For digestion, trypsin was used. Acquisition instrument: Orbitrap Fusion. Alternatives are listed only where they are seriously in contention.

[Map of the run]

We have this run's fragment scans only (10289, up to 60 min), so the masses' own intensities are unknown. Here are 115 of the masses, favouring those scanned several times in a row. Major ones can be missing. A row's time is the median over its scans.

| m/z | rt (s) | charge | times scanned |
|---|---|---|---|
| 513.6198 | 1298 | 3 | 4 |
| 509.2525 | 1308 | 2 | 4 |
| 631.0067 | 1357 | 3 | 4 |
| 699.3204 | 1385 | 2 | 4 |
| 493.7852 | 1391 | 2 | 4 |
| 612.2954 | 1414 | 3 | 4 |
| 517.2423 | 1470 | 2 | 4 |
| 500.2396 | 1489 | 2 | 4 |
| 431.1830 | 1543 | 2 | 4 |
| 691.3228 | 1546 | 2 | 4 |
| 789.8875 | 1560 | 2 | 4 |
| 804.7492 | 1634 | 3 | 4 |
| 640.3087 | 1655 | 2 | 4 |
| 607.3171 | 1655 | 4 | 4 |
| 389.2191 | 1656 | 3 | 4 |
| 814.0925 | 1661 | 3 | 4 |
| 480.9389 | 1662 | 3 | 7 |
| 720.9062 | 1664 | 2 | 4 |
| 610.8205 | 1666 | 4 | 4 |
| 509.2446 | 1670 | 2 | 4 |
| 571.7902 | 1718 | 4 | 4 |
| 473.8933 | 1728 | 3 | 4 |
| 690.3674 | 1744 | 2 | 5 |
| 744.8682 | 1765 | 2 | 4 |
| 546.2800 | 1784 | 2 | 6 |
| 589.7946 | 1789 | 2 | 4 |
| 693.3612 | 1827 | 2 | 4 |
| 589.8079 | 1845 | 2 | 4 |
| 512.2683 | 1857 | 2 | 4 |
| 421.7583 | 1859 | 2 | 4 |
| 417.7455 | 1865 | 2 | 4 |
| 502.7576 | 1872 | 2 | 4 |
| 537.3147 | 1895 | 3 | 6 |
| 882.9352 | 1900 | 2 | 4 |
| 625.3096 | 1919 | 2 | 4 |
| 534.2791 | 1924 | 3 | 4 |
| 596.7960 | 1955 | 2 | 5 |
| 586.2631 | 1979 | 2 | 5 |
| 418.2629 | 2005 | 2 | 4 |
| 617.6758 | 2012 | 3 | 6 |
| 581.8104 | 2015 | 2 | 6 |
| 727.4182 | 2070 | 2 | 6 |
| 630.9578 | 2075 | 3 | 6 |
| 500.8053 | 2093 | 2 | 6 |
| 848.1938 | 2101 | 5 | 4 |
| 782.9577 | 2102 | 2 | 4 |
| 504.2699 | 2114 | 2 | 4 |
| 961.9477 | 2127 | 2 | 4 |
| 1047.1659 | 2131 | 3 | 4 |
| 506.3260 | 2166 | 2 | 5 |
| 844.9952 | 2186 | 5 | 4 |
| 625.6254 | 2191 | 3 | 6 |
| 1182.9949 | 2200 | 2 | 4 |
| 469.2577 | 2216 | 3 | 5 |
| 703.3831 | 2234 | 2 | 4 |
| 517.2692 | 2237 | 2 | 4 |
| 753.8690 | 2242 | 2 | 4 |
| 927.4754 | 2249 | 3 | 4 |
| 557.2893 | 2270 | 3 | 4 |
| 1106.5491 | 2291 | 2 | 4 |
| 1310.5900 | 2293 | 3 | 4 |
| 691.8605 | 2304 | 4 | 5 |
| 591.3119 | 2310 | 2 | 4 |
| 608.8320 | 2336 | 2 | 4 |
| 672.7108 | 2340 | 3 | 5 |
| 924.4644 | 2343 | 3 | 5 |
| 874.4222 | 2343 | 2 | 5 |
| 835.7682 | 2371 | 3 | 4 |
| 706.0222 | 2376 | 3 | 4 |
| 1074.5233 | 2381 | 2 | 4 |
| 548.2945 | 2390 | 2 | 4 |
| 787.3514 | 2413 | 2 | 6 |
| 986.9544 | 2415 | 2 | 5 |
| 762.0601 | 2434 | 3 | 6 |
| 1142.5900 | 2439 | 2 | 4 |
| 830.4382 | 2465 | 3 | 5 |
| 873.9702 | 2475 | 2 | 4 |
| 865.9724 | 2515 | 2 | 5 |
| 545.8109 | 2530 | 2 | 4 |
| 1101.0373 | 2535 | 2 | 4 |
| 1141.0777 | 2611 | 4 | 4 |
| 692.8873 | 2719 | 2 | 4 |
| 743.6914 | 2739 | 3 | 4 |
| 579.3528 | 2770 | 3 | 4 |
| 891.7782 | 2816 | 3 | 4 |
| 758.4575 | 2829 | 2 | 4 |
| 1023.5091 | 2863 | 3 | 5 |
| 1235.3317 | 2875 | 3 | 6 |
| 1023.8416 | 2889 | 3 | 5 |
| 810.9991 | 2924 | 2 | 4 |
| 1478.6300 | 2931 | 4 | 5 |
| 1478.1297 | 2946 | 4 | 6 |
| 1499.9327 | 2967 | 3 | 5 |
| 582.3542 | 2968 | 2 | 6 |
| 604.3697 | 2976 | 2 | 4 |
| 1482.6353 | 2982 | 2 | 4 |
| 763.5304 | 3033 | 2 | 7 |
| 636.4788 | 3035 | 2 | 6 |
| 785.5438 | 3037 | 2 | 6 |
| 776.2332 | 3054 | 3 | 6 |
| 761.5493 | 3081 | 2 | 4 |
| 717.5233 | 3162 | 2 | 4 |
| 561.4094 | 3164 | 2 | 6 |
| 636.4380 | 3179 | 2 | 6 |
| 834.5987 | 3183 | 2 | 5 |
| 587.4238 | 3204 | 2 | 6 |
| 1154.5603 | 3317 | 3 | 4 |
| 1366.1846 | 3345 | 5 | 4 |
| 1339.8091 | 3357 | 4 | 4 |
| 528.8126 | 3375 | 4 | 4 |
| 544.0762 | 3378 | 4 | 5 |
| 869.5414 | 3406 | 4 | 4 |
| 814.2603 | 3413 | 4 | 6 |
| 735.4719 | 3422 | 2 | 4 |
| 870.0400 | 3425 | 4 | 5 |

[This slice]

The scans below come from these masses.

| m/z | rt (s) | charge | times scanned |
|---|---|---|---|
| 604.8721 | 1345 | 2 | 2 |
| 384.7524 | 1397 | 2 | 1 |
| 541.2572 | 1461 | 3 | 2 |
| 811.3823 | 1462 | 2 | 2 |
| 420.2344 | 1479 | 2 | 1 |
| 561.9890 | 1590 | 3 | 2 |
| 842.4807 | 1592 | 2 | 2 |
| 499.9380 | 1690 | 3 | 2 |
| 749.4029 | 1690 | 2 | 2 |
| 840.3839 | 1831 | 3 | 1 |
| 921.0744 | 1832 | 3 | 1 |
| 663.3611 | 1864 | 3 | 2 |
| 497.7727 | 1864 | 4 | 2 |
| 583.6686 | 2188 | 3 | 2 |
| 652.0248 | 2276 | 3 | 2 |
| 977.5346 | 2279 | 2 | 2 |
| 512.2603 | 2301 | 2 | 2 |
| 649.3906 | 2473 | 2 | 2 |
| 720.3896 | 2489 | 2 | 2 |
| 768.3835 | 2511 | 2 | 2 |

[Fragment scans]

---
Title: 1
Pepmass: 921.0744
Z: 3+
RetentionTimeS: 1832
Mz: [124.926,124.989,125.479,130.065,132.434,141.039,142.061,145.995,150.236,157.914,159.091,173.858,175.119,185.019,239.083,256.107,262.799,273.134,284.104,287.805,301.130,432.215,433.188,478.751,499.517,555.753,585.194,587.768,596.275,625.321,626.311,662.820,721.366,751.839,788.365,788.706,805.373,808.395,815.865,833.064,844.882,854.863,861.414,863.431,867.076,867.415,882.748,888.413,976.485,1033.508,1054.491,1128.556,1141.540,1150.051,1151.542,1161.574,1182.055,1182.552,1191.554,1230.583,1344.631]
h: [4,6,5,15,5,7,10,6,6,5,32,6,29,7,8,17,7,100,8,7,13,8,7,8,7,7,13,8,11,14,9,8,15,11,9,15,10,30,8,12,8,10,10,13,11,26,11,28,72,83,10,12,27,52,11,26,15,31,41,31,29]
Interpreted peaks: nothing assigned
Ranking: not identified

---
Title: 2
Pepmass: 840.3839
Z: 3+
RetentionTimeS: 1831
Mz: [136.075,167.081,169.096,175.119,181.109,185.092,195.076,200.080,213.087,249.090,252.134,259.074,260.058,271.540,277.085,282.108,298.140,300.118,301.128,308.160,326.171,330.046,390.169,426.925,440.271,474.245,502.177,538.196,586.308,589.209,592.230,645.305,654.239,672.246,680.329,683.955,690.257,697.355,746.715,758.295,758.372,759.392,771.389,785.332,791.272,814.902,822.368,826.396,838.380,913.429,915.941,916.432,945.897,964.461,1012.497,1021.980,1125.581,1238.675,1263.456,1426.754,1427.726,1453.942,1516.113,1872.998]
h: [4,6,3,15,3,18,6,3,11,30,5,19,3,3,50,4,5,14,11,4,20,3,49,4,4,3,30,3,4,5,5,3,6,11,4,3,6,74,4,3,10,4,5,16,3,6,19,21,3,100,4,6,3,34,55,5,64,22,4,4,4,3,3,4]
Interpreted peaks: 167.081 = internal PS-H2O | 175.119 = y1 | 185.092 = internal PS | 213.087 = b2-CH4SO | 249.090 = a2 | 259.074 = b2-H2O | 277.085 = b2 | 282.108 = internal SDP-H2O | 300.118 = internal SDP | 326.171 = b3-CH4SO | 390.169 = b3 | 440.271 = y3 | 502.177 = internal PSDSD | 589.209 = internal PSDSDS | 592.230 = b5 | 680.329 = y5-NH3 | 697.355 = y5 | 758.295 = b7-H2O | 771.389 = y13^2 | 814.902 = y14^2 | 826.396 = y6 | 913.429 = y7 | 915.941 = y16^2 | 964.461 = y17^2 | 1012.497 = y8 | 1021.980 = y18^2 | 1125.581 = y9 | 1238.675 = y10 | 1263.456 = b12-H2O | 1426.754 = y12
Ranking: {"M(ox)ELSDPSDSDSTILVSEPC(cam)HKR": 0.99}

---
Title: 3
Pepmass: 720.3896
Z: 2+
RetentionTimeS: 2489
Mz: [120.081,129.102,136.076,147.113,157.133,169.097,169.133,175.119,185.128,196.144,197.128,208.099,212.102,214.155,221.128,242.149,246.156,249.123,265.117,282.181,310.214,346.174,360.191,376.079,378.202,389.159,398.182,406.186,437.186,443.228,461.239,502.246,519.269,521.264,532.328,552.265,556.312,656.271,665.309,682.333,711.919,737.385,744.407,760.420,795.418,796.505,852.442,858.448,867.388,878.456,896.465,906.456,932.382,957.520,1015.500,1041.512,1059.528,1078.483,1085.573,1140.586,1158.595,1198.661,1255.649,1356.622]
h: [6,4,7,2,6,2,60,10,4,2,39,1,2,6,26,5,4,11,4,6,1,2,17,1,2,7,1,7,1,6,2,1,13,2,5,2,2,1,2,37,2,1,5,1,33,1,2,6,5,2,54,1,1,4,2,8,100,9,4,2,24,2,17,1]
Interpreted peaks: 136.076 = imm(Y) | 157.133 = a2 | 169.097 = internal AP | 169.133 = internal PV-CO | 175.119 = y1 | 185.128 = b2 | 197.128 = internal PV | 246.156 = y2 | 265.117 = internal YT | 282.181 = b3 | 360.191 = internal PVY | 378.202 = internal YTL | 389.159 = y3-NH3 | 406.186 = y3 | 437.186 = internal YLC(cam) | 461.239 = internal PVYT | 502.246 = y4-NH3 | 519.269 = y4 | 521.264 = y8-H2O^2 | 665.309 = y5-NH3 | 682.333 = y5 | 737.385 = internal PVYTLY | 795.418 = y6 | 878.456 = y7-H2O | 896.465 = y7 | 1041.512 = y8-H2O | 1059.528 = y8 | 1140.586 = y9-H2O | 1158.595 = y9 | 1255.649 = y10
Ranking: {"LAPVYTLYLC(cam)AR": 0.99}

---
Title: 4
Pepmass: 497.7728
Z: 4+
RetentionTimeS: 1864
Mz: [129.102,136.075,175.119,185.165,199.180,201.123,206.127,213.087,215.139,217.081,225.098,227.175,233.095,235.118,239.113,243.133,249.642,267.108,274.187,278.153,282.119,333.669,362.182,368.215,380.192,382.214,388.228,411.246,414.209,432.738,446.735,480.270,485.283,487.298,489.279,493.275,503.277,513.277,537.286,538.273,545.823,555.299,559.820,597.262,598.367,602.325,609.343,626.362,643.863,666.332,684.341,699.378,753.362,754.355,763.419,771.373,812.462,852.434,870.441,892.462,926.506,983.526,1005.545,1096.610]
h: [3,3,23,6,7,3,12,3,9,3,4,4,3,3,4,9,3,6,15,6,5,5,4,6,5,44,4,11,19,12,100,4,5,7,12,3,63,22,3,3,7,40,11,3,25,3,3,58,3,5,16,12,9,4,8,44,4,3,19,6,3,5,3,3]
Interpreted peaks: 175.119 = y1 | 199.180 = internal LI-CO | 206.127 = y3^2 | 215.139 = internal EL-CO | 217.081 = internal SE | 225.098 = internal SH | 227.175 = internal LI | 239.113 = internal HE-CO | 243.133 = internal EL | 249.642 = y4^2 | 267.108 = internal HE | 274.187 = y2 | 278.153 = y5^2 | 282.119 = internal GSH | 333.669 = y6-H2O^2 | 362.182 = internal IHE-H2O | 380.192 = internal IHE | 382.214 = b6^2 | 411.246 = y3 | 414.209 = b3 | 446.735 = b7^2 | 480.270 = y4-H2O | 485.283 = a4 | 493.275 = internal IHEL | 503.277 = b8^2 | 513.277 = b4 | 537.286 = y5-H2O | 538.273 = y5-NH3 | 555.299 = y5 | 559.820 = b9^2 | 598.367 = a5 | 626.362 = b5 | 643.863 = b11-H2O^2 | 666.332 = y6-H2O | 684.341 = y6 | 753.362 = y7-H2O | 763.419 = b6 | 771.373 = y7 | 852.434 = y8-H2O | 870.441 = y8 | 892.462 = b7 | 983.526 = y9 | 1005.545 = b8 | 1096.610 = y10
Ranking: {"RQEVIHELIVSEGSHVR": 0.99}

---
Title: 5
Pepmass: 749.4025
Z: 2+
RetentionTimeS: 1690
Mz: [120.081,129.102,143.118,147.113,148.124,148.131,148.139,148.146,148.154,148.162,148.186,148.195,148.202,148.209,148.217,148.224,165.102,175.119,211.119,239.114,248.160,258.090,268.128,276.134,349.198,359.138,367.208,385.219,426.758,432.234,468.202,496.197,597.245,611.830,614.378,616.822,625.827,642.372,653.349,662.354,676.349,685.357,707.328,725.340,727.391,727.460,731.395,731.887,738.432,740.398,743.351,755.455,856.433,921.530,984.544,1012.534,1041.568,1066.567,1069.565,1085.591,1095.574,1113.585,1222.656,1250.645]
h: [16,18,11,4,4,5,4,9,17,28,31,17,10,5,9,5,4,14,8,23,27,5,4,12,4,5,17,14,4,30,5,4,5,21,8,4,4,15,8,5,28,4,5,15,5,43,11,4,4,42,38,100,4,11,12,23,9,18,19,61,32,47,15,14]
Interpreted peaks: 120.081 = imm(F) | 129.102 = y1-H2O | 147.113 = y1 | 211.119 = internal TH-CO | 239.114 = internal TH | 248.160 = y2 | 258.090 = internal PC(cam) | 276.134 = b2 | 359.138 = internal PC(cam)T | 367.208 = y3-H2O | 385.219 = y3 | 426.758 = b7^2 | 432.234 = b3 | 496.197 = internal PC(cam)TH | 597.245 = internal PC(cam)THT | 614.378 = a5 | 616.822 = b10-H2O^2 | 625.827 = b10^2 | 642.372 = b5 | 676.349 = b11^2 | 725.340 = y6-H2O | 727.460 = a6 | 738.432 = b6-NH3 | 740.398 = prec-H2O^2 | 743.351 = y6 | 755.455 = b6 | 856.433 = y7 | 984.544 = a8 | 1012.534 = b8 | 1066.567 = y9 | 1085.591 = a9 | 1095.574 = b9-H2O | 1113.585 = b9 | 1222.656 = a10 | 1250.645 = b10
Ranking: {"FQRPLLPC(cam)THTK": 0.99}

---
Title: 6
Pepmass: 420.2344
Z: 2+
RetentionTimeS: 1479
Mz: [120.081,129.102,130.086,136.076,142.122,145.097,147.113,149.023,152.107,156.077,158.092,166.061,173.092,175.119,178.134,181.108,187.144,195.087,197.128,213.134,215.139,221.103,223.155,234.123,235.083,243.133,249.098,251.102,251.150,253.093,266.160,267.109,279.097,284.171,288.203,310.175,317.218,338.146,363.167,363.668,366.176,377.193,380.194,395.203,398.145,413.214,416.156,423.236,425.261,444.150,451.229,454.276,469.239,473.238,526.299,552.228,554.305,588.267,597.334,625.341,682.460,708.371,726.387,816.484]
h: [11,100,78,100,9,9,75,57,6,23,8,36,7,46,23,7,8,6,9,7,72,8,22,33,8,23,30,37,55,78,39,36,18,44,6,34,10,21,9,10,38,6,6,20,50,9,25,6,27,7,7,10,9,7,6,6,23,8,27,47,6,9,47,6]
Interpreted peaks: 129.102 = y1-H2O | 130.086 = y1-NH3 | 147.113 = y1 | 215.139 = a2 | 243.133 = b2 | 266.160 = y2-H2O | 284.171 = y2 | 380.194 = internal LEH | 395.203 = y3-H2O | 413.214 = y3 | 451.229 = internal ALEH | 526.299 = y4 | 597.334 = y5 | 708.371 = y6-H2O
Ranking: {"LEALEHK": 0.95}

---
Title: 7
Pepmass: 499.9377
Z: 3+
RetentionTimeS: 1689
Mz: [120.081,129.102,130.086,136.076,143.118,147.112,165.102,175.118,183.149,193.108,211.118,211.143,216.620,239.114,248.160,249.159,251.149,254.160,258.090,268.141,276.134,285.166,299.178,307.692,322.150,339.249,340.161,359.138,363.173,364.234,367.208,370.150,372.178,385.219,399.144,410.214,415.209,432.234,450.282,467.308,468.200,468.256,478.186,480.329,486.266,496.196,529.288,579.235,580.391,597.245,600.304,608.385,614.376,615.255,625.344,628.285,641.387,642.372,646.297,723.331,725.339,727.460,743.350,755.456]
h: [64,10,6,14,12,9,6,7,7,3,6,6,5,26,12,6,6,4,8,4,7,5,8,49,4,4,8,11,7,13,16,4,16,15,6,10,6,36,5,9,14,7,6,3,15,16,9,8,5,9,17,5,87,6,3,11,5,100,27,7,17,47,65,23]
Same neutral mass as scan 5, in a different charge state and at about the same time. Shared peaks include scan 5's b2, b3, b5, b6, y1, y2, y3 and y6.
Interpreted peaks: 120.081 = imm(F) | 129.102 = y1-H2O | 130.086 = y1-NH3 | 147.112 = y1 | 183.149 = internal PL-CO | 211.118 = internal TH-CO | 211.143 = internal PL | 216.620 = b3^2 | 239.114 = internal TH | 248.160 = y2 | 254.160 = internal RP | 258.090 = internal PC(cam) | 276.134 = b2 | 285.166 = internal QR | 322.150 = internal THT-H2O | 340.161 = internal THT | 359.138 = internal PC(cam)T | 363.173 = y6-H2O^2 | 367.208 = y3-H2O | 372.178 = y6^2 | 385.219 = y3 | 399.144 = internal C(cam)TH | 415.209 = b3-NH3 | 432.234 = b3 | 468.256 = y4-H2O | 480.329 = internal RPLL | 486.266 = y4 | 496.196 = internal PC(cam)TH | 529.288 = b4 | 597.245 = internal PC(cam)THT | 614.376 = a5 | 625.344 = b5-NH3 | 628.285 = y5-H2O | 642.372 = b5 | 646.297 = y5 | 725.339 = y6-H2O | 727.460 = a6 | 743.350 = y6 | 755.456 = b6
Ranking: {"FQRPLLPC(cam)THTK": 0.99}

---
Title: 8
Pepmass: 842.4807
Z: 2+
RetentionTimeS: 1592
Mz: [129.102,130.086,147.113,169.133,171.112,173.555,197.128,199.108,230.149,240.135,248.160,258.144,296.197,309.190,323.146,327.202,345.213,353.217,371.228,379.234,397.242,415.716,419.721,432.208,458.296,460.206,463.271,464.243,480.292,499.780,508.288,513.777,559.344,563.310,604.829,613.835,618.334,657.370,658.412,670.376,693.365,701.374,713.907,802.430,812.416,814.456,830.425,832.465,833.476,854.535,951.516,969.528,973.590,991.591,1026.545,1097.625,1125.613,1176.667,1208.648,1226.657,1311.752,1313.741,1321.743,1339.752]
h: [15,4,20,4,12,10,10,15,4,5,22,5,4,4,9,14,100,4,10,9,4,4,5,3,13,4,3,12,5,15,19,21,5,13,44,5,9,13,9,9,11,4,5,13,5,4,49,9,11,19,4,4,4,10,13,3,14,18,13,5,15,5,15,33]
Interpreted peaks: 129.102 = y1-H2O | 130.086 = y1-NH3 | 147.113 = y1 | 169.133 = internal PV-CO | 171.112 = internal PT-CO | 197.128 = internal PV | 199.108 = internal PT | 230.149 = a2 | 240.135 = b2-H2O | 248.160 = y2 | 258.144 = b2 | 296.197 = internal PVV | 323.146 = internal HGQ | 327.202 = y3-H2O | 345.213 = y3 | 353.217 = b3-H2O | 371.228 = b3 | 397.242 = internal PVVT | 415.716 = b7^2 | 458.296 = y4 | 460.206 = internal HGQH | 464.243 = b8^2 | 480.292 = a4 | 508.288 = b4 | 513.777 = b9^2 | 559.344 = y5 | 563.310 = b10^2 | 604.829 = b11-H2O^2 | 613.835 = b11^2 | 657.370 = y12^2 | 658.412 = y6 | 670.376 = b12^2 | 693.365 = b6 | 713.907 = y13^2 | 802.430 = a7 | 812.416 = b7-H2O | 830.425 = b7 | 833.476 = prec-H2O^2 | 854.535 = y8 | 973.590 = y9-H2O | 991.591 = y9 | 1026.545 = b9 | 1097.625 = a10 | 1125.613 = b10 | 1176.667 = y11 | 1208.648 = b11-H2O | 1226.657 = b11 | 1311.752 = a12 | 1313.741 = y12 | 1321.743 = b12-H2O | 1339.752 = b12
Ranking: {"KEIHGQHPVVTLPTK": 0.99}

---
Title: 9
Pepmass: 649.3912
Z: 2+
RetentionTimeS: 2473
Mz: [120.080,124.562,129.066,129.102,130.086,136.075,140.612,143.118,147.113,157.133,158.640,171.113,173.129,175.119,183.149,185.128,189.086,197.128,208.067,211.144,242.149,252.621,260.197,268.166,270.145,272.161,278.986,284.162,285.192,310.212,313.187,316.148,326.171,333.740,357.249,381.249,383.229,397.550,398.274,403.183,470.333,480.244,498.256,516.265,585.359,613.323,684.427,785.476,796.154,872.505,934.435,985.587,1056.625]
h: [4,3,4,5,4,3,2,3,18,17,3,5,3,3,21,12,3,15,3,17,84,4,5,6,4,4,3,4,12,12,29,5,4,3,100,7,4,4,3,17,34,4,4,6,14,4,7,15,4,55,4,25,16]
Interpreted peaks: 129.066 = b2 | 129.102 = y1-H2O | 130.086 = y1-NH3 | 143.118 = internal GL-CO | 147.113 = y1 | 157.133 = internal LA-CO | 171.113 = internal GL | 183.149 = internal LP-CO | 185.128 = internal LA | 189.086 = internal ST | 211.144 = internal LP | 242.149 = b3 | 260.197 = y2 | 272.161 = internal ALS | 285.192 = a4 | 313.187 = b4 | 316.148 = internal TVD | 326.171 = internal DLP | 357.249 = y3 | 403.183 = internal STVD | 470.333 = y4 | 585.359 = y5 | 684.427 = y6 | 785.476 = y7 | 872.505 = y8 | 985.587 = y9 | 1056.625 = y10
Ranking: {"AGLALSTVDLPIK": 0.99}

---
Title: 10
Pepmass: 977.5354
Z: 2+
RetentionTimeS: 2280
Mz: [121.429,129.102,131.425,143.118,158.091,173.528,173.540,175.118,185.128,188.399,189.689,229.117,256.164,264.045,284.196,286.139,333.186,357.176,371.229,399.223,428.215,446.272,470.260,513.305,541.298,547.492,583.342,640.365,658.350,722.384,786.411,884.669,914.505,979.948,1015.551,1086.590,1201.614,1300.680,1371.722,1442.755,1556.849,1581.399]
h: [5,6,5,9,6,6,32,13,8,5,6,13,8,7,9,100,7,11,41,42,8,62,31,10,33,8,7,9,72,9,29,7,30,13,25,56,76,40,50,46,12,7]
Interpreted peaks: 158.091 = y1-NH3 | 175.118 = y1 | 185.128 = internal LA | 229.117 = b2 | 256.164 = internal LAA | 284.196 = internal GIL | 286.139 = b3 | 333.186 = y3 | 357.176 = internal AAVD | 371.229 = a4 | 399.223 = b4 | 446.272 = y4 | 583.342 = b6 | 658.350 = y6 | 786.411 = y7 | 914.505 = y8 | 1015.551 = y9 | 1086.590 = y10 | 1201.614 = y11 | 1300.680 = y12 | 1371.722 = y13 | 1442.755 = y14
Ranking: {"IDGILAAVDATKQPDLASR": 0.99}

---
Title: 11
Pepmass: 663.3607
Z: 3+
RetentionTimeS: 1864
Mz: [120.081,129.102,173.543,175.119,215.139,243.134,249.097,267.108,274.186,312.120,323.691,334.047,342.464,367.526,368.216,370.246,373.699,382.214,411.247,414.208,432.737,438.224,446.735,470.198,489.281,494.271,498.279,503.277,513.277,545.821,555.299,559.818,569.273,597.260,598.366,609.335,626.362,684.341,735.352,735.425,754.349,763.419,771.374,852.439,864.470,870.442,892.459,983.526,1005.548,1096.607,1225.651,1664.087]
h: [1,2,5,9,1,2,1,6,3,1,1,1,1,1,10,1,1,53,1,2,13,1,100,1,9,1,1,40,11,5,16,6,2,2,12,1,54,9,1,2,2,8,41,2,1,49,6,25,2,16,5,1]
The same neutral mass as scan 4, in a different charge state and at about the same time. Shared peaks include scan 4's y2, y3, y5, y6, y7, y8, y9 and y10.
Interpreted peaks: 175.119 = y1 | 215.139 = internal EL-CO | 243.134 = internal EL | 249.097 = internal HE-H2O | 267.108 = internal HE | 274.186 = y2 | 373.699 = b6-NH3^2 | 382.214 = b6^2 | 411.247 = y3 | 414.208 = b3 | 438.224 = b7-NH3^2 | 446.735 = b7^2 | 494.271 = b8-H2O^2 | 498.279 = y4 | 503.277 = b8^2 | 513.277 = b4 | 555.299 = y5 | 559.818 = b9^2 | 598.366 = a5 | 609.335 = b5-NH3 | 626.362 = b5 | 684.341 = y6 | 735.425 = a6 | 754.349 = y7-NH3 | 763.419 = b6 | 771.374 = y7 | 852.439 = y8-H2O | 864.470 = a7 | 870.442 = y8 | 892.459 = b7 | 983.526 = y9 | 1005.548 = b8 | 1096.607 = y10 | 1225.651 = y11
Ranking: {"RQEVIHELIVSEGSHVR": 0.99}

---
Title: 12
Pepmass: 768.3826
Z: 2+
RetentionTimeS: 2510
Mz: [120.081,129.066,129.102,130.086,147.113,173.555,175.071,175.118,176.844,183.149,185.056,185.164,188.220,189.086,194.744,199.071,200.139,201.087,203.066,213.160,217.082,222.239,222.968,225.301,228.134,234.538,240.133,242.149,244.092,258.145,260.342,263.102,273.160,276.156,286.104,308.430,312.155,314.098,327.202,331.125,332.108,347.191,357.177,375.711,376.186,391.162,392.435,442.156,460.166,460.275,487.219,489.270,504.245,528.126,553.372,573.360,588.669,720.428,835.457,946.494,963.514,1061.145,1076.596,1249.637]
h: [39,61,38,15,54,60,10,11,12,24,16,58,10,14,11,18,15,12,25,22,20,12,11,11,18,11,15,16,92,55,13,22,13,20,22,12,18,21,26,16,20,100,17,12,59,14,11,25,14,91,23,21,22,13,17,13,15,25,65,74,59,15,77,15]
Interpreted peaks: 120.081 = imm(F) | 129.066 = b2 | 129.102 = y1-H2O | 130.086 = y1-NH3 | 147.113 = y1 | 175.071 = internal DS-CO | 185.056 = internal DS-H2O | 189.086 = internal SE-CO | 199.071 = internal SE-H2O | 201.087 = internal AE | 203.066 = internal DS | 217.082 = internal SE | 242.149 = internal LQ | 244.092 = b3 | 258.145 = y2-H2O | 263.102 = internal DF | 276.156 = y2 | 314.098 = internal DSE-H2O | 331.125 = b4 | 332.108 = internal DSE | 347.191 = y3 | 357.177 = internal LQD | 376.186 = internal DFL | 391.162 = internal QDF | 442.156 = b5-H2O | 460.166 = b5 | 460.275 = y4 | 489.270 = internal DFLL | 504.245 = internal LQDF | 573.360 = y5 | 720.428 = y6 | 835.457 = y7 | 946.494 = y8-NH3 | 963.514 = y8 | 1076.596 = y9
Ranking: {"GADSELQDFLLAEK": 0.99}

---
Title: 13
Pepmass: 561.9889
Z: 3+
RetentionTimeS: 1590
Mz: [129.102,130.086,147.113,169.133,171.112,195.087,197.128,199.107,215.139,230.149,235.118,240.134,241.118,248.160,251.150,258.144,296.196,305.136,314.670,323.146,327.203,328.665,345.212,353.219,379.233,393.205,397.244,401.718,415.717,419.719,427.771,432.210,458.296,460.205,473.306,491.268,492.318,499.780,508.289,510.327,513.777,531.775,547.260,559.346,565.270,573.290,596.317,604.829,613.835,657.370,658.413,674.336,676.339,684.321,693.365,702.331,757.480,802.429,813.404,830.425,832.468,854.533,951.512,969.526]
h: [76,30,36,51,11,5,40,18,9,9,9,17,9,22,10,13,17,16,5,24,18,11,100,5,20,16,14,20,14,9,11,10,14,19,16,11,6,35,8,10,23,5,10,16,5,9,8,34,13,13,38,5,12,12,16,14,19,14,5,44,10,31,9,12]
Same neutral mass as scan 8, in a different charge state and at about the same time. The peaks in common include that scan's y1, y2, y3, y4, y5, y6, y8 and y12^2.
Interpreted peaks: 129.102 = y1-H2O | 130.086 = y1-NH3 | 147.113 = y1 | 169.133 = internal PV-CO | 171.112 = internal PT-CO | 195.087 = internal HG | 197.128 = internal PV | 199.107 = internal PT | 215.139 = internal TL | 230.149 = a2 | 235.118 = internal HP | 240.134 = b2-H2O | 241.118 = b2-NH3 | 248.160 = y2 | 251.150 = internal IH | 258.144 = b2 | 296.196 = internal PVV | 323.146 = internal HGQ | 327.203 = y3-H2O | 345.212 = y3 | 353.219 = b3-H2O | 397.244 = internal PVVT | 415.717 = b7^2 | 427.771 = y8^2 | 458.296 = y4 | 460.205 = internal HGQH | 508.289 = b4 | 510.327 = internal PVVTL | 513.777 = b9^2 | 559.346 = y5 | 604.829 = b11-H2O^2 | 613.835 = b11^2 | 657.370 = y12^2 | 658.413 = y6 | 676.339 = b6-NH3 | 693.365 = b6 | 757.480 = y7 | 802.429 = a7 | 813.404 = b7-NH3 | 830.425 = b7 | 854.533 = y8
Ranking: {"KEIHGQHPVVTLPTK": 0.99}

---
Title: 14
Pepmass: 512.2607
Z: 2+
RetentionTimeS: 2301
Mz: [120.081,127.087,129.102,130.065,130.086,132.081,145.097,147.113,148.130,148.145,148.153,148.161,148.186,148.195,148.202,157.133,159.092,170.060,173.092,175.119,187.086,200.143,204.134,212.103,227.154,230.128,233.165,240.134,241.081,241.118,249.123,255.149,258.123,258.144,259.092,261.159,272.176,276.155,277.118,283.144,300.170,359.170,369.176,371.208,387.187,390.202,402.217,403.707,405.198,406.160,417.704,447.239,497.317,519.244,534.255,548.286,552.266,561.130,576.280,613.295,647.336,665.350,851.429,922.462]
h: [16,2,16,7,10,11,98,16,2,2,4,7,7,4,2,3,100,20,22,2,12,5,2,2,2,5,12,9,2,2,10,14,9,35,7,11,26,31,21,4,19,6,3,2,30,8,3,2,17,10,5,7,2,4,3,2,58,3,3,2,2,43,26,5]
Interpreted peaks: 120.081 = imm(F) | 129.102 = y1-H2O | 130.086 = y1-NH3 | 145.097 = a2 | 147.113 = y1 | 159.092 = imm(W) | 173.092 = b2 | 230.128 = internal AW-CO | 233.165 = internal LF-CO | 241.081 = internal EE-H2O | 249.123 = internal FE-CO | 258.123 = internal AW | 258.144 = y2-H2O | 259.092 = internal EE | 261.159 = internal LF | 272.176 = internal WL-CO | 276.155 = y2 | 277.118 = internal FE | 300.170 = internal WL | 359.170 = b3 | 371.208 = internal AWL | 387.187 = y3-H2O | 390.202 = internal LFE | 405.198 = y3 | 406.160 = internal FEE | 417.704 = y6-NH3^2 | 447.239 = internal WLF | 519.244 = internal LFEE | 534.255 = y4-H2O | 552.266 = y4 | 576.280 = internal WLFE | 647.336 = y5-H2O | 665.350 = y5 | 851.429 = y6 | 922.462 = y7
Ranking: {"TAWLFEEK": 0.99}

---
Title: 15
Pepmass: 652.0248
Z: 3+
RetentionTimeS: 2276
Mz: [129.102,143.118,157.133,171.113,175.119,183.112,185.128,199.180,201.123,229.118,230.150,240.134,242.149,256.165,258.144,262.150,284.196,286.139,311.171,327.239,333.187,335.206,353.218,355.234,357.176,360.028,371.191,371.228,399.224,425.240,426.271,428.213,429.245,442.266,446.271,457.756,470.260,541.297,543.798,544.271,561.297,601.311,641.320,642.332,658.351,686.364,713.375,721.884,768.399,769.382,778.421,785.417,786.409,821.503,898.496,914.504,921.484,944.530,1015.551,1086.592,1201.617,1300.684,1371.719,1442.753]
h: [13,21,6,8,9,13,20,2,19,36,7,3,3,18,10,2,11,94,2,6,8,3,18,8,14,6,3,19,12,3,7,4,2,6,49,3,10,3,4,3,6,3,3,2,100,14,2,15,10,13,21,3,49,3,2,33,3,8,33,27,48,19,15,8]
The same neutral mass as scan 10, at another charge and at about the same time. Recurring here: that scan's y7, y8, y9, y10, y11, y12, y13 and y14.
Interpreted peaks: 143.118 = internal GI-CO | 157.133 = internal LA-CO | 171.113 = internal GI | 175.119 = y1 | 185.128 = internal LA | 201.123 = a2 | 229.118 = b2 | 230.150 = internal TK | 242.149 = internal AAV | 256.165 = internal LAA | 258.144 = a3 | 262.150 = y2 | 284.196 = internal GIL | 286.139 = b3 | 333.187 = y3 | 355.234 = internal GILA | 357.176 = internal AAVD | 371.228 = a4 | 399.224 = b4 | 429.245 = y4-NH3 | 446.271 = y4 | 457.756 = y8^2 | 543.798 = y10^2 | 544.271 = y5-NH3 | 561.297 = y5 | 601.311 = y11^2 | 641.320 = y6-NH3 | 642.332 = y12-NH3^2 | 658.351 = y6 | 686.364 = y13^2 | 713.375 = y14-NH3^2 | 721.884 = y14^2 | 768.399 = y7-H2O | 769.382 = y7-NH3 | 778.421 = y15^2 | 786.409 = y7 | 914.504 = y8 | 1015.551 = y9 | 1086.592 = y10 | 1201.617 = y11 | 1300.684 = y12 | 1371.719 = y13 | 1442.753 = y14
Ranking: {"IDGILAAVDATKQPDLASR": 0.99}

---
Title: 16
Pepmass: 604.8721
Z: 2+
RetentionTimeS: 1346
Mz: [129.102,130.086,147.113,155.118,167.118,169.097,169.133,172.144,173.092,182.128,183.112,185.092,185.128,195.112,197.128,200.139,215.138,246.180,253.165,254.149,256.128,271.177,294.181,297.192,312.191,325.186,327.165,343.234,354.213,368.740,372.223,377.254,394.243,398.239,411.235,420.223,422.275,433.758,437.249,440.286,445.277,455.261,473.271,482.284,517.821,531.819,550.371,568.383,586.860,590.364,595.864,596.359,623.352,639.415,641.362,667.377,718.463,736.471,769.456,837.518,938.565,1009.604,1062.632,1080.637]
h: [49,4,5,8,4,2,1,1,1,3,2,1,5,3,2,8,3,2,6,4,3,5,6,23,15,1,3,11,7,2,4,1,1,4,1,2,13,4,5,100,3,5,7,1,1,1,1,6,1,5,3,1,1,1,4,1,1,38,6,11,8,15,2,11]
Interpreted peaks: 129.102 = y1-H2O | 130.086 = y1-NH3 | 147.113 = y1 | 172.144 = a2 | 182.128 = b2-H2O | 183.112 = b2-NH3 | 200.139 = b2 | 246.180 = y2 | 253.165 = b3-H2O | 254.149 = b3-NH3 | 271.177 = b3 | 297.192 = internal PAK | 343.234 = y3 | 354.213 = b4-H2O | 372.223 = b4 | 394.243 = internal PPAK | 398.239 = internal PAKT | 433.758 = b9^2 | 482.284 = b10^2 | 531.819 = b11^2 | 595.864 = prec-H2O^2 | 596.359 = prec-NH3^2 | 837.518 = y8 | 938.565 = y9 | 1009.604 = y10 | 1062.632 = b11 | 1080.637 = y11
Ranking: {"KAATPPAKTPVK": 0.50, "KAAPTPAKTPVK": 0.20}
Two adjacent residues could be the other way round.

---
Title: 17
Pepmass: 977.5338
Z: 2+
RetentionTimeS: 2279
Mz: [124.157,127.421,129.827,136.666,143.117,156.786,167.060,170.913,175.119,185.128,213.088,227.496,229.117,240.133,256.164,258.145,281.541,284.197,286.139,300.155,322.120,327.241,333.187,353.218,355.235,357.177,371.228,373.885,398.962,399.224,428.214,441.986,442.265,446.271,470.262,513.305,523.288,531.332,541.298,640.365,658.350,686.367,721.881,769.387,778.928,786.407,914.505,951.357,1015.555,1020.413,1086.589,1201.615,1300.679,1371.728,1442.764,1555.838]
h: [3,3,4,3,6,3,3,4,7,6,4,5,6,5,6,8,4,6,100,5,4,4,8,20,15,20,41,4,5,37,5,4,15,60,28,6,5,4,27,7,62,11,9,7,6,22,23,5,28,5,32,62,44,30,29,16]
Same neutral mass as scan 15, at another charge and at about the same time. The peaks in common include that scan's y9, y10, y11, y12, y13, y13^2, y14 and y14^2.
Interpreted peaks: 175.119 = y1 | 185.128 = internal LA | 213.088 = internal PD | 229.117 = b2 | 256.164 = internal LAA | 258.145 = a3 | 284.197 = internal GIL | 286.139 = b3 | 300.155 = internal DLA | 333.187 = y3 | 355.235 = internal GILA | 357.177 = internal AAVD | 371.228 = a4 | 399.224 = b4 | 446.271 = y4 | 658.350 = y6 | 686.367 = y13^2 | 721.881 = y14^2 | 769.387 = y7-NH3 | 786.407 = y7 | 914.505 = y8 | 1015.555 = y9 | 1086.589 = y10 | 1201.615 = y11 | 1300.679 = y12 | 1371.728 = y13 | 1442.764 = y14 | 1555.838 = y15
Ranking: {"IDGILAAVDATKQPDLASR": 0.99}

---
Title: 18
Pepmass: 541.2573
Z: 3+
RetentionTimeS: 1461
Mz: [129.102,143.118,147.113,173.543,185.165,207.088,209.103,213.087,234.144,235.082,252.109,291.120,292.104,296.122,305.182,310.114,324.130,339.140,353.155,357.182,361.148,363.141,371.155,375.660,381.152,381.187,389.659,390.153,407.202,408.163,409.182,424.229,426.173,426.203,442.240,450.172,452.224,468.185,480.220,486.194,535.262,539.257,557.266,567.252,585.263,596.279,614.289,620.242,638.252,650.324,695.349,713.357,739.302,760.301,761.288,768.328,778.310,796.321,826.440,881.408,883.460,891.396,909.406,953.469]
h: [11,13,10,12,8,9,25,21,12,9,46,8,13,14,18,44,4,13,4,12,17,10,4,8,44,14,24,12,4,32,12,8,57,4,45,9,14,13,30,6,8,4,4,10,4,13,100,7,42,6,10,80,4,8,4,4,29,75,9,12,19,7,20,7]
Interpreted peaks: 129.102 = y1-H2O | 147.113 = y1 | 209.103 = internal HA | 213.087 = internal PD | 234.144 = y2 | 235.082 = b2-NH3 | 252.109 = b2 | 305.182 = y3 | 310.114 = internal GDH | 324.130 = internal DHA | 339.140 = b3 | 357.182 = y7^2 | 361.148 = b7-H2O^2 | 371.155 = internal PDTG | 381.152 = internal GDHA | 389.659 = b8-H2O^2 | 390.153 = b8-NH3^2 | 408.163 = b4-H2O | 409.182 = internal VGDH | 424.229 = y4-H2O | 426.173 = b4 | 442.240 = y4 | 539.257 = y5-H2O | 557.266 = y5 | 596.279 = y6-H2O | 614.289 = y6 | 620.242 = b6-H2O | 638.252 = b6 | 695.349 = y7-H2O | 713.357 = y7 | 739.302 = b7 | 768.328 = a8 | 778.310 = b8-H2O | 796.321 = b8 | 826.440 = y8 | 881.408 = a9 | 883.460 = y9 | 891.396 = b9-H2O | 909.406 = b9
Ranking: {"HNSSPDTGLVGDHASK": 0.99}

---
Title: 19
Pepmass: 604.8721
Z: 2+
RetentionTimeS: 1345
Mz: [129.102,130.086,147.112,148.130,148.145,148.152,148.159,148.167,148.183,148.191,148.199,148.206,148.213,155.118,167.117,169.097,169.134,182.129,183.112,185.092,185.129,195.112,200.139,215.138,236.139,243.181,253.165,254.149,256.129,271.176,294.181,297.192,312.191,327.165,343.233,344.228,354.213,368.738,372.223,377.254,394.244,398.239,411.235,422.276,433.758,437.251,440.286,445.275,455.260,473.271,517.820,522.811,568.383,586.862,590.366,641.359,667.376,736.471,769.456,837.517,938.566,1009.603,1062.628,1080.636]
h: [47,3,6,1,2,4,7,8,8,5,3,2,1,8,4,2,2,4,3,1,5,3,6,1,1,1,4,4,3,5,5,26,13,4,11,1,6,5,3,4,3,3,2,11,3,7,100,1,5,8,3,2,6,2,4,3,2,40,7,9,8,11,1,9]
Interpreted peaks: 129.102 = y1-H2O | 130.086 = y1-NH3 | 147.112 = y1 | 182.129 = b2-H2O | 183.112 = b2-NH3 | 200.139 = b2 | 243.181 = a3 | 253.165 = b3-H2O | 254.149 = b3-NH3 | 271.176 = b3 | 343.233 = y3 | 433.758 = b9^2 | 522.811 = b11-H2O^2 | 938.566 = y9 | 1009.603 = y10 | 1062.628 = b11 | 1080.636 = y11
Ranking: {"KAAPTPAKTPVK": 0.45, "KAATPPAKTPVK": 0.45}
Two adjacent residues could be the other way round.

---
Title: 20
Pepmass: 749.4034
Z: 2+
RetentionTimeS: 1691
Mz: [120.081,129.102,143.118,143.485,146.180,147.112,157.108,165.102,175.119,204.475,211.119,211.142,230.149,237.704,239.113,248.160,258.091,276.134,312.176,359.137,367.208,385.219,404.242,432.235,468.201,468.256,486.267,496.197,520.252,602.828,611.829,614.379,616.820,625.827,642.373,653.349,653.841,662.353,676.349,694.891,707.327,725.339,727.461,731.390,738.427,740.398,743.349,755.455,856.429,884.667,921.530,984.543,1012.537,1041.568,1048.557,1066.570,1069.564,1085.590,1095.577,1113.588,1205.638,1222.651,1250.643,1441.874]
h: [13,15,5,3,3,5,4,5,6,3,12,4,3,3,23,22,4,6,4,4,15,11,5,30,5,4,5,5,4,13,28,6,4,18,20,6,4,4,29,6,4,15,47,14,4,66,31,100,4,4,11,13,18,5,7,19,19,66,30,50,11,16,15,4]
The same neutral mass as scan 7, in a different charge state and at about the same time. Recurring here: scan 7's b3, b5, b6, y1, y2, y3, y4 and y6.
Interpreted peaks: 120.081 = imm(F) | 129.102 = y1-H2O | 147.112 = y1 | 211.119 = internal TH-CO | 211.142 = internal PL | 230.149 = y2-H2O | 239.113 = internal TH | 248.160 = y2 | 258.091 = internal PC(cam) | 276.134 = b2 | 359.137 = internal PC(cam)T | 367.208 = y3-H2O | 385.219 = y3 | 404.242 = a3 | 432.235 = b3 | 468.256 = y4-H2O | 486.267 = y4 | 496.197 = internal PC(cam)TH | 602.828 = y10-H2O^2 | 614.379 = a5 | 616.820 = b10-H2O^2 | 625.827 = b10^2 | 642.373 = b5 | 676.349 = b11^2 | 725.339 = y6-H2O | 727.461 = a6 | 738.427 = b6-NH3 | 740.398 = prec-H2O^2 | 743.349 = y6 | 755.455 = b6 | 856.429 = y7 | 984.543 = a8 | 1012.537 = b8 | 1048.557 = y9-H2O | 1066.570 = y9 | 1085.590 = a9 | 1095.577 = b9-H2O | 1113.588 = b9 | 1205.638 = y10-NH3 | 1222.651 = a10 | 1250.643 = b10
Ranking: {"FQRPLLPC(cam)THTK": 0.99}

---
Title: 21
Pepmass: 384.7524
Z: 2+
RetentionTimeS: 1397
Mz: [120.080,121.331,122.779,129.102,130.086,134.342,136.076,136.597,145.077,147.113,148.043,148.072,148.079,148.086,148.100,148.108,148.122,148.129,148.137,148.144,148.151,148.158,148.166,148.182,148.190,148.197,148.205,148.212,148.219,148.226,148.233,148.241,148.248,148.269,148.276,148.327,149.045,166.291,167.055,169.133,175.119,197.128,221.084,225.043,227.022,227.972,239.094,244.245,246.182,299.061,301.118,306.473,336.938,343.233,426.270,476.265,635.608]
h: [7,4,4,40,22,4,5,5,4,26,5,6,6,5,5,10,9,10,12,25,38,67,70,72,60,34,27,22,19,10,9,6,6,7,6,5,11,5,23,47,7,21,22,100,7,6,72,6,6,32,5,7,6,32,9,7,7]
Interpreted peaks: 129.102 = y1-H2O | 130.086 = y1-NH3 | 147.113 = y1 | 169.133 = a2 | 197.128 = b2 | 246.182 = y2 | 343.233 = y3 | 426.270 = b4
Ranking: {"PVKTPVK": 0.35}

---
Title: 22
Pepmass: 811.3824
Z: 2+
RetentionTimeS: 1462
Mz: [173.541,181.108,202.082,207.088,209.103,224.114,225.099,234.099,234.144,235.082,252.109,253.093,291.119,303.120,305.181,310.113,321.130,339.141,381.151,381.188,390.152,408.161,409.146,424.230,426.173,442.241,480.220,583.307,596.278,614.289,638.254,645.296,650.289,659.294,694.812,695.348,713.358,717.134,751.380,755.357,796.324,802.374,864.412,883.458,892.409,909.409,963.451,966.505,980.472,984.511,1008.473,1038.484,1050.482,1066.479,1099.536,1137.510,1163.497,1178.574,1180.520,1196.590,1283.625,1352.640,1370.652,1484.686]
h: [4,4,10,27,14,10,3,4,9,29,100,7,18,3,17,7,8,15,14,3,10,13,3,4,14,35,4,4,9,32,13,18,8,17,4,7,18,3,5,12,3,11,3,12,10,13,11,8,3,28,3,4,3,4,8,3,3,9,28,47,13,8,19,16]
The same neutral mass as scan 18, in a different charge state and at about the same time. Recurring here: that scan's b8, b9, y2, y3, y4, y6, y7 and y9.
Interpreted peaks: 181.108 = internal HA-CO | 202.082 = internal NS | 209.103 = internal HA | 224.114 = a2 | 225.099 = internal DH-CO | 234.099 = b2-H2O | 234.144 = y2 | 235.082 = b2-NH3 | 252.109 = b2 | 253.093 = internal DH | 305.181 = y3 | 310.113 = internal GDH | 321.130 = b3-H2O | 339.141 = b3 | 381.151 = internal GDHA | 390.152 = b8-NH3^2 | 408.161 = b4-H2O | 409.146 = b4-NH3 | 424.230 = y4-H2O | 426.173 = b4 | 442.241 = y4 | 583.307 = internal PDTGLV | 596.278 = y6-H2O | 614.289 = y6 | 638.254 = b6 | 650.289 = b13-H2O^2 | 659.294 = b13^2 | 694.812 = b14^2 | 695.348 = y7-H2O | 713.358 = y7 | 796.324 = b8 | 802.374 = prec-H2O^2 | 883.458 = y9 | 909.409 = b9 | 966.505 = y10-H2O | 980.472 = a10 | 984.511 = y10 | 1008.473 = b10 | 1099.536 = y11 | 1163.497 = b12-NH3 | 1178.574 = y12-H2O | 1180.520 = b12 | 1196.590 = y12 | 1283.625 = y13 | 1352.640 = y14-H2O | 1370.652 = y14 | 1484.686 = y15
Ranking: {"HNSSPDTGLVGDHASK": 0.99}

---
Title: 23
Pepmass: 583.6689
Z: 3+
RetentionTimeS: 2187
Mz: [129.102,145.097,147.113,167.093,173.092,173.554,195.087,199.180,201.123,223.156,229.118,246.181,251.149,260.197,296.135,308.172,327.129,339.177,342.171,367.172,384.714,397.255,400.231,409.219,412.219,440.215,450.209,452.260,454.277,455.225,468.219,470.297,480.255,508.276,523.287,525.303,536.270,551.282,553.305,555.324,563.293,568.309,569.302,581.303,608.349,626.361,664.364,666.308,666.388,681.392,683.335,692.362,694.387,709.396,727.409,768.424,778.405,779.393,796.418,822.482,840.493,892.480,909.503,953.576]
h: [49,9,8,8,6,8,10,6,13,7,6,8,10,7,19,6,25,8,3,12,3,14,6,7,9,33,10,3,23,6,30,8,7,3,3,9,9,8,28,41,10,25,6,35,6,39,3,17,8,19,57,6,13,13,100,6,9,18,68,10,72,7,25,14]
Interpreted peaks: 129.102 = y1-H2O | 145.097 = internal TA-CO | 147.113 = y1 | 167.093 = internal GH-CO | 173.092 = internal TA | 195.087 = internal GH | 201.123 = a2 | 223.156 = internal HI-CO | 229.118 = b2 | 251.149 = internal HI | 260.197 = y2 | 296.135 = internal TGH | 308.172 = internal GHI | 327.129 = internal PDN | 342.171 = b6^2 | 367.172 = internal ATGH | 397.255 = y3 | 409.219 = internal TGHI | 440.215 = internal PDNL | 454.277 = y4 | 455.225 = internal KPDN | 551.282 = b5-H2O | 555.324 = y5 | 608.349 = y6-H2O | 626.361 = y6 | 666.308 = b6-NH3 | 683.335 = b6 | 709.396 = y7-H2O | 727.409 = y7 | 768.424 = a7 | 778.405 = b7-H2O | 779.393 = b7-NH3 | 796.418 = b7 | 822.482 = y8-H2O | 840.493 = y8 | 892.480 = b8-NH3 | 909.503 = b8 | 953.576 = y9
Ranking: {"DLKPDNLLITATGHIK": 0.99}

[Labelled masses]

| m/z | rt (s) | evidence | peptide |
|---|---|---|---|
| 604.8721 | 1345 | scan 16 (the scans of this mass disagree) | KAATPPAKTPVK (uncertain) |
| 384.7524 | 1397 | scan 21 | PVKTPVK (only a guess) |
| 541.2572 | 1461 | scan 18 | HNSSPDTGLVGDHASK |
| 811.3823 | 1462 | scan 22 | HNSSPDTGLVGDHASK |
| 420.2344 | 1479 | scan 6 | LEALEHK |
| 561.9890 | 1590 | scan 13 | KEIHGQHPVVTLPTK |
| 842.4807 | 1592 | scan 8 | KEIHGQHPVVTLPTK |
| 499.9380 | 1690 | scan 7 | FQRPLLPC(cam)THTK |
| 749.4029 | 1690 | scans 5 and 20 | FQRPLLPC(cam)THTK |
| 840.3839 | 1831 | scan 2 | M(ox)ELSDPSDSDSTILVSEPC(cam)HKR |
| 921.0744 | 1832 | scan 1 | not assigned |
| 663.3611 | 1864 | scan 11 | RQEVIHELIVSEGSHVR |
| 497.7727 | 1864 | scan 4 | RQEVIHELIVSEGSHVR |
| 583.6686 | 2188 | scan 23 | DLKPDNLLITATGHIK |
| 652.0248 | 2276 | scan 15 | IDGILAAVDATKQPDLASR |
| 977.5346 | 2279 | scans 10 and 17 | IDGILAAVDATKQPDLASR |
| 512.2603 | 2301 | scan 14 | TAWLFEEK |
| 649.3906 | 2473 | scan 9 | AGLALSTVDLPIK |
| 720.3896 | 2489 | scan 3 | LAPVYTLYLC(cam)AR |
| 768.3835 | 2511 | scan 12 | GADSELQDFLLAEK |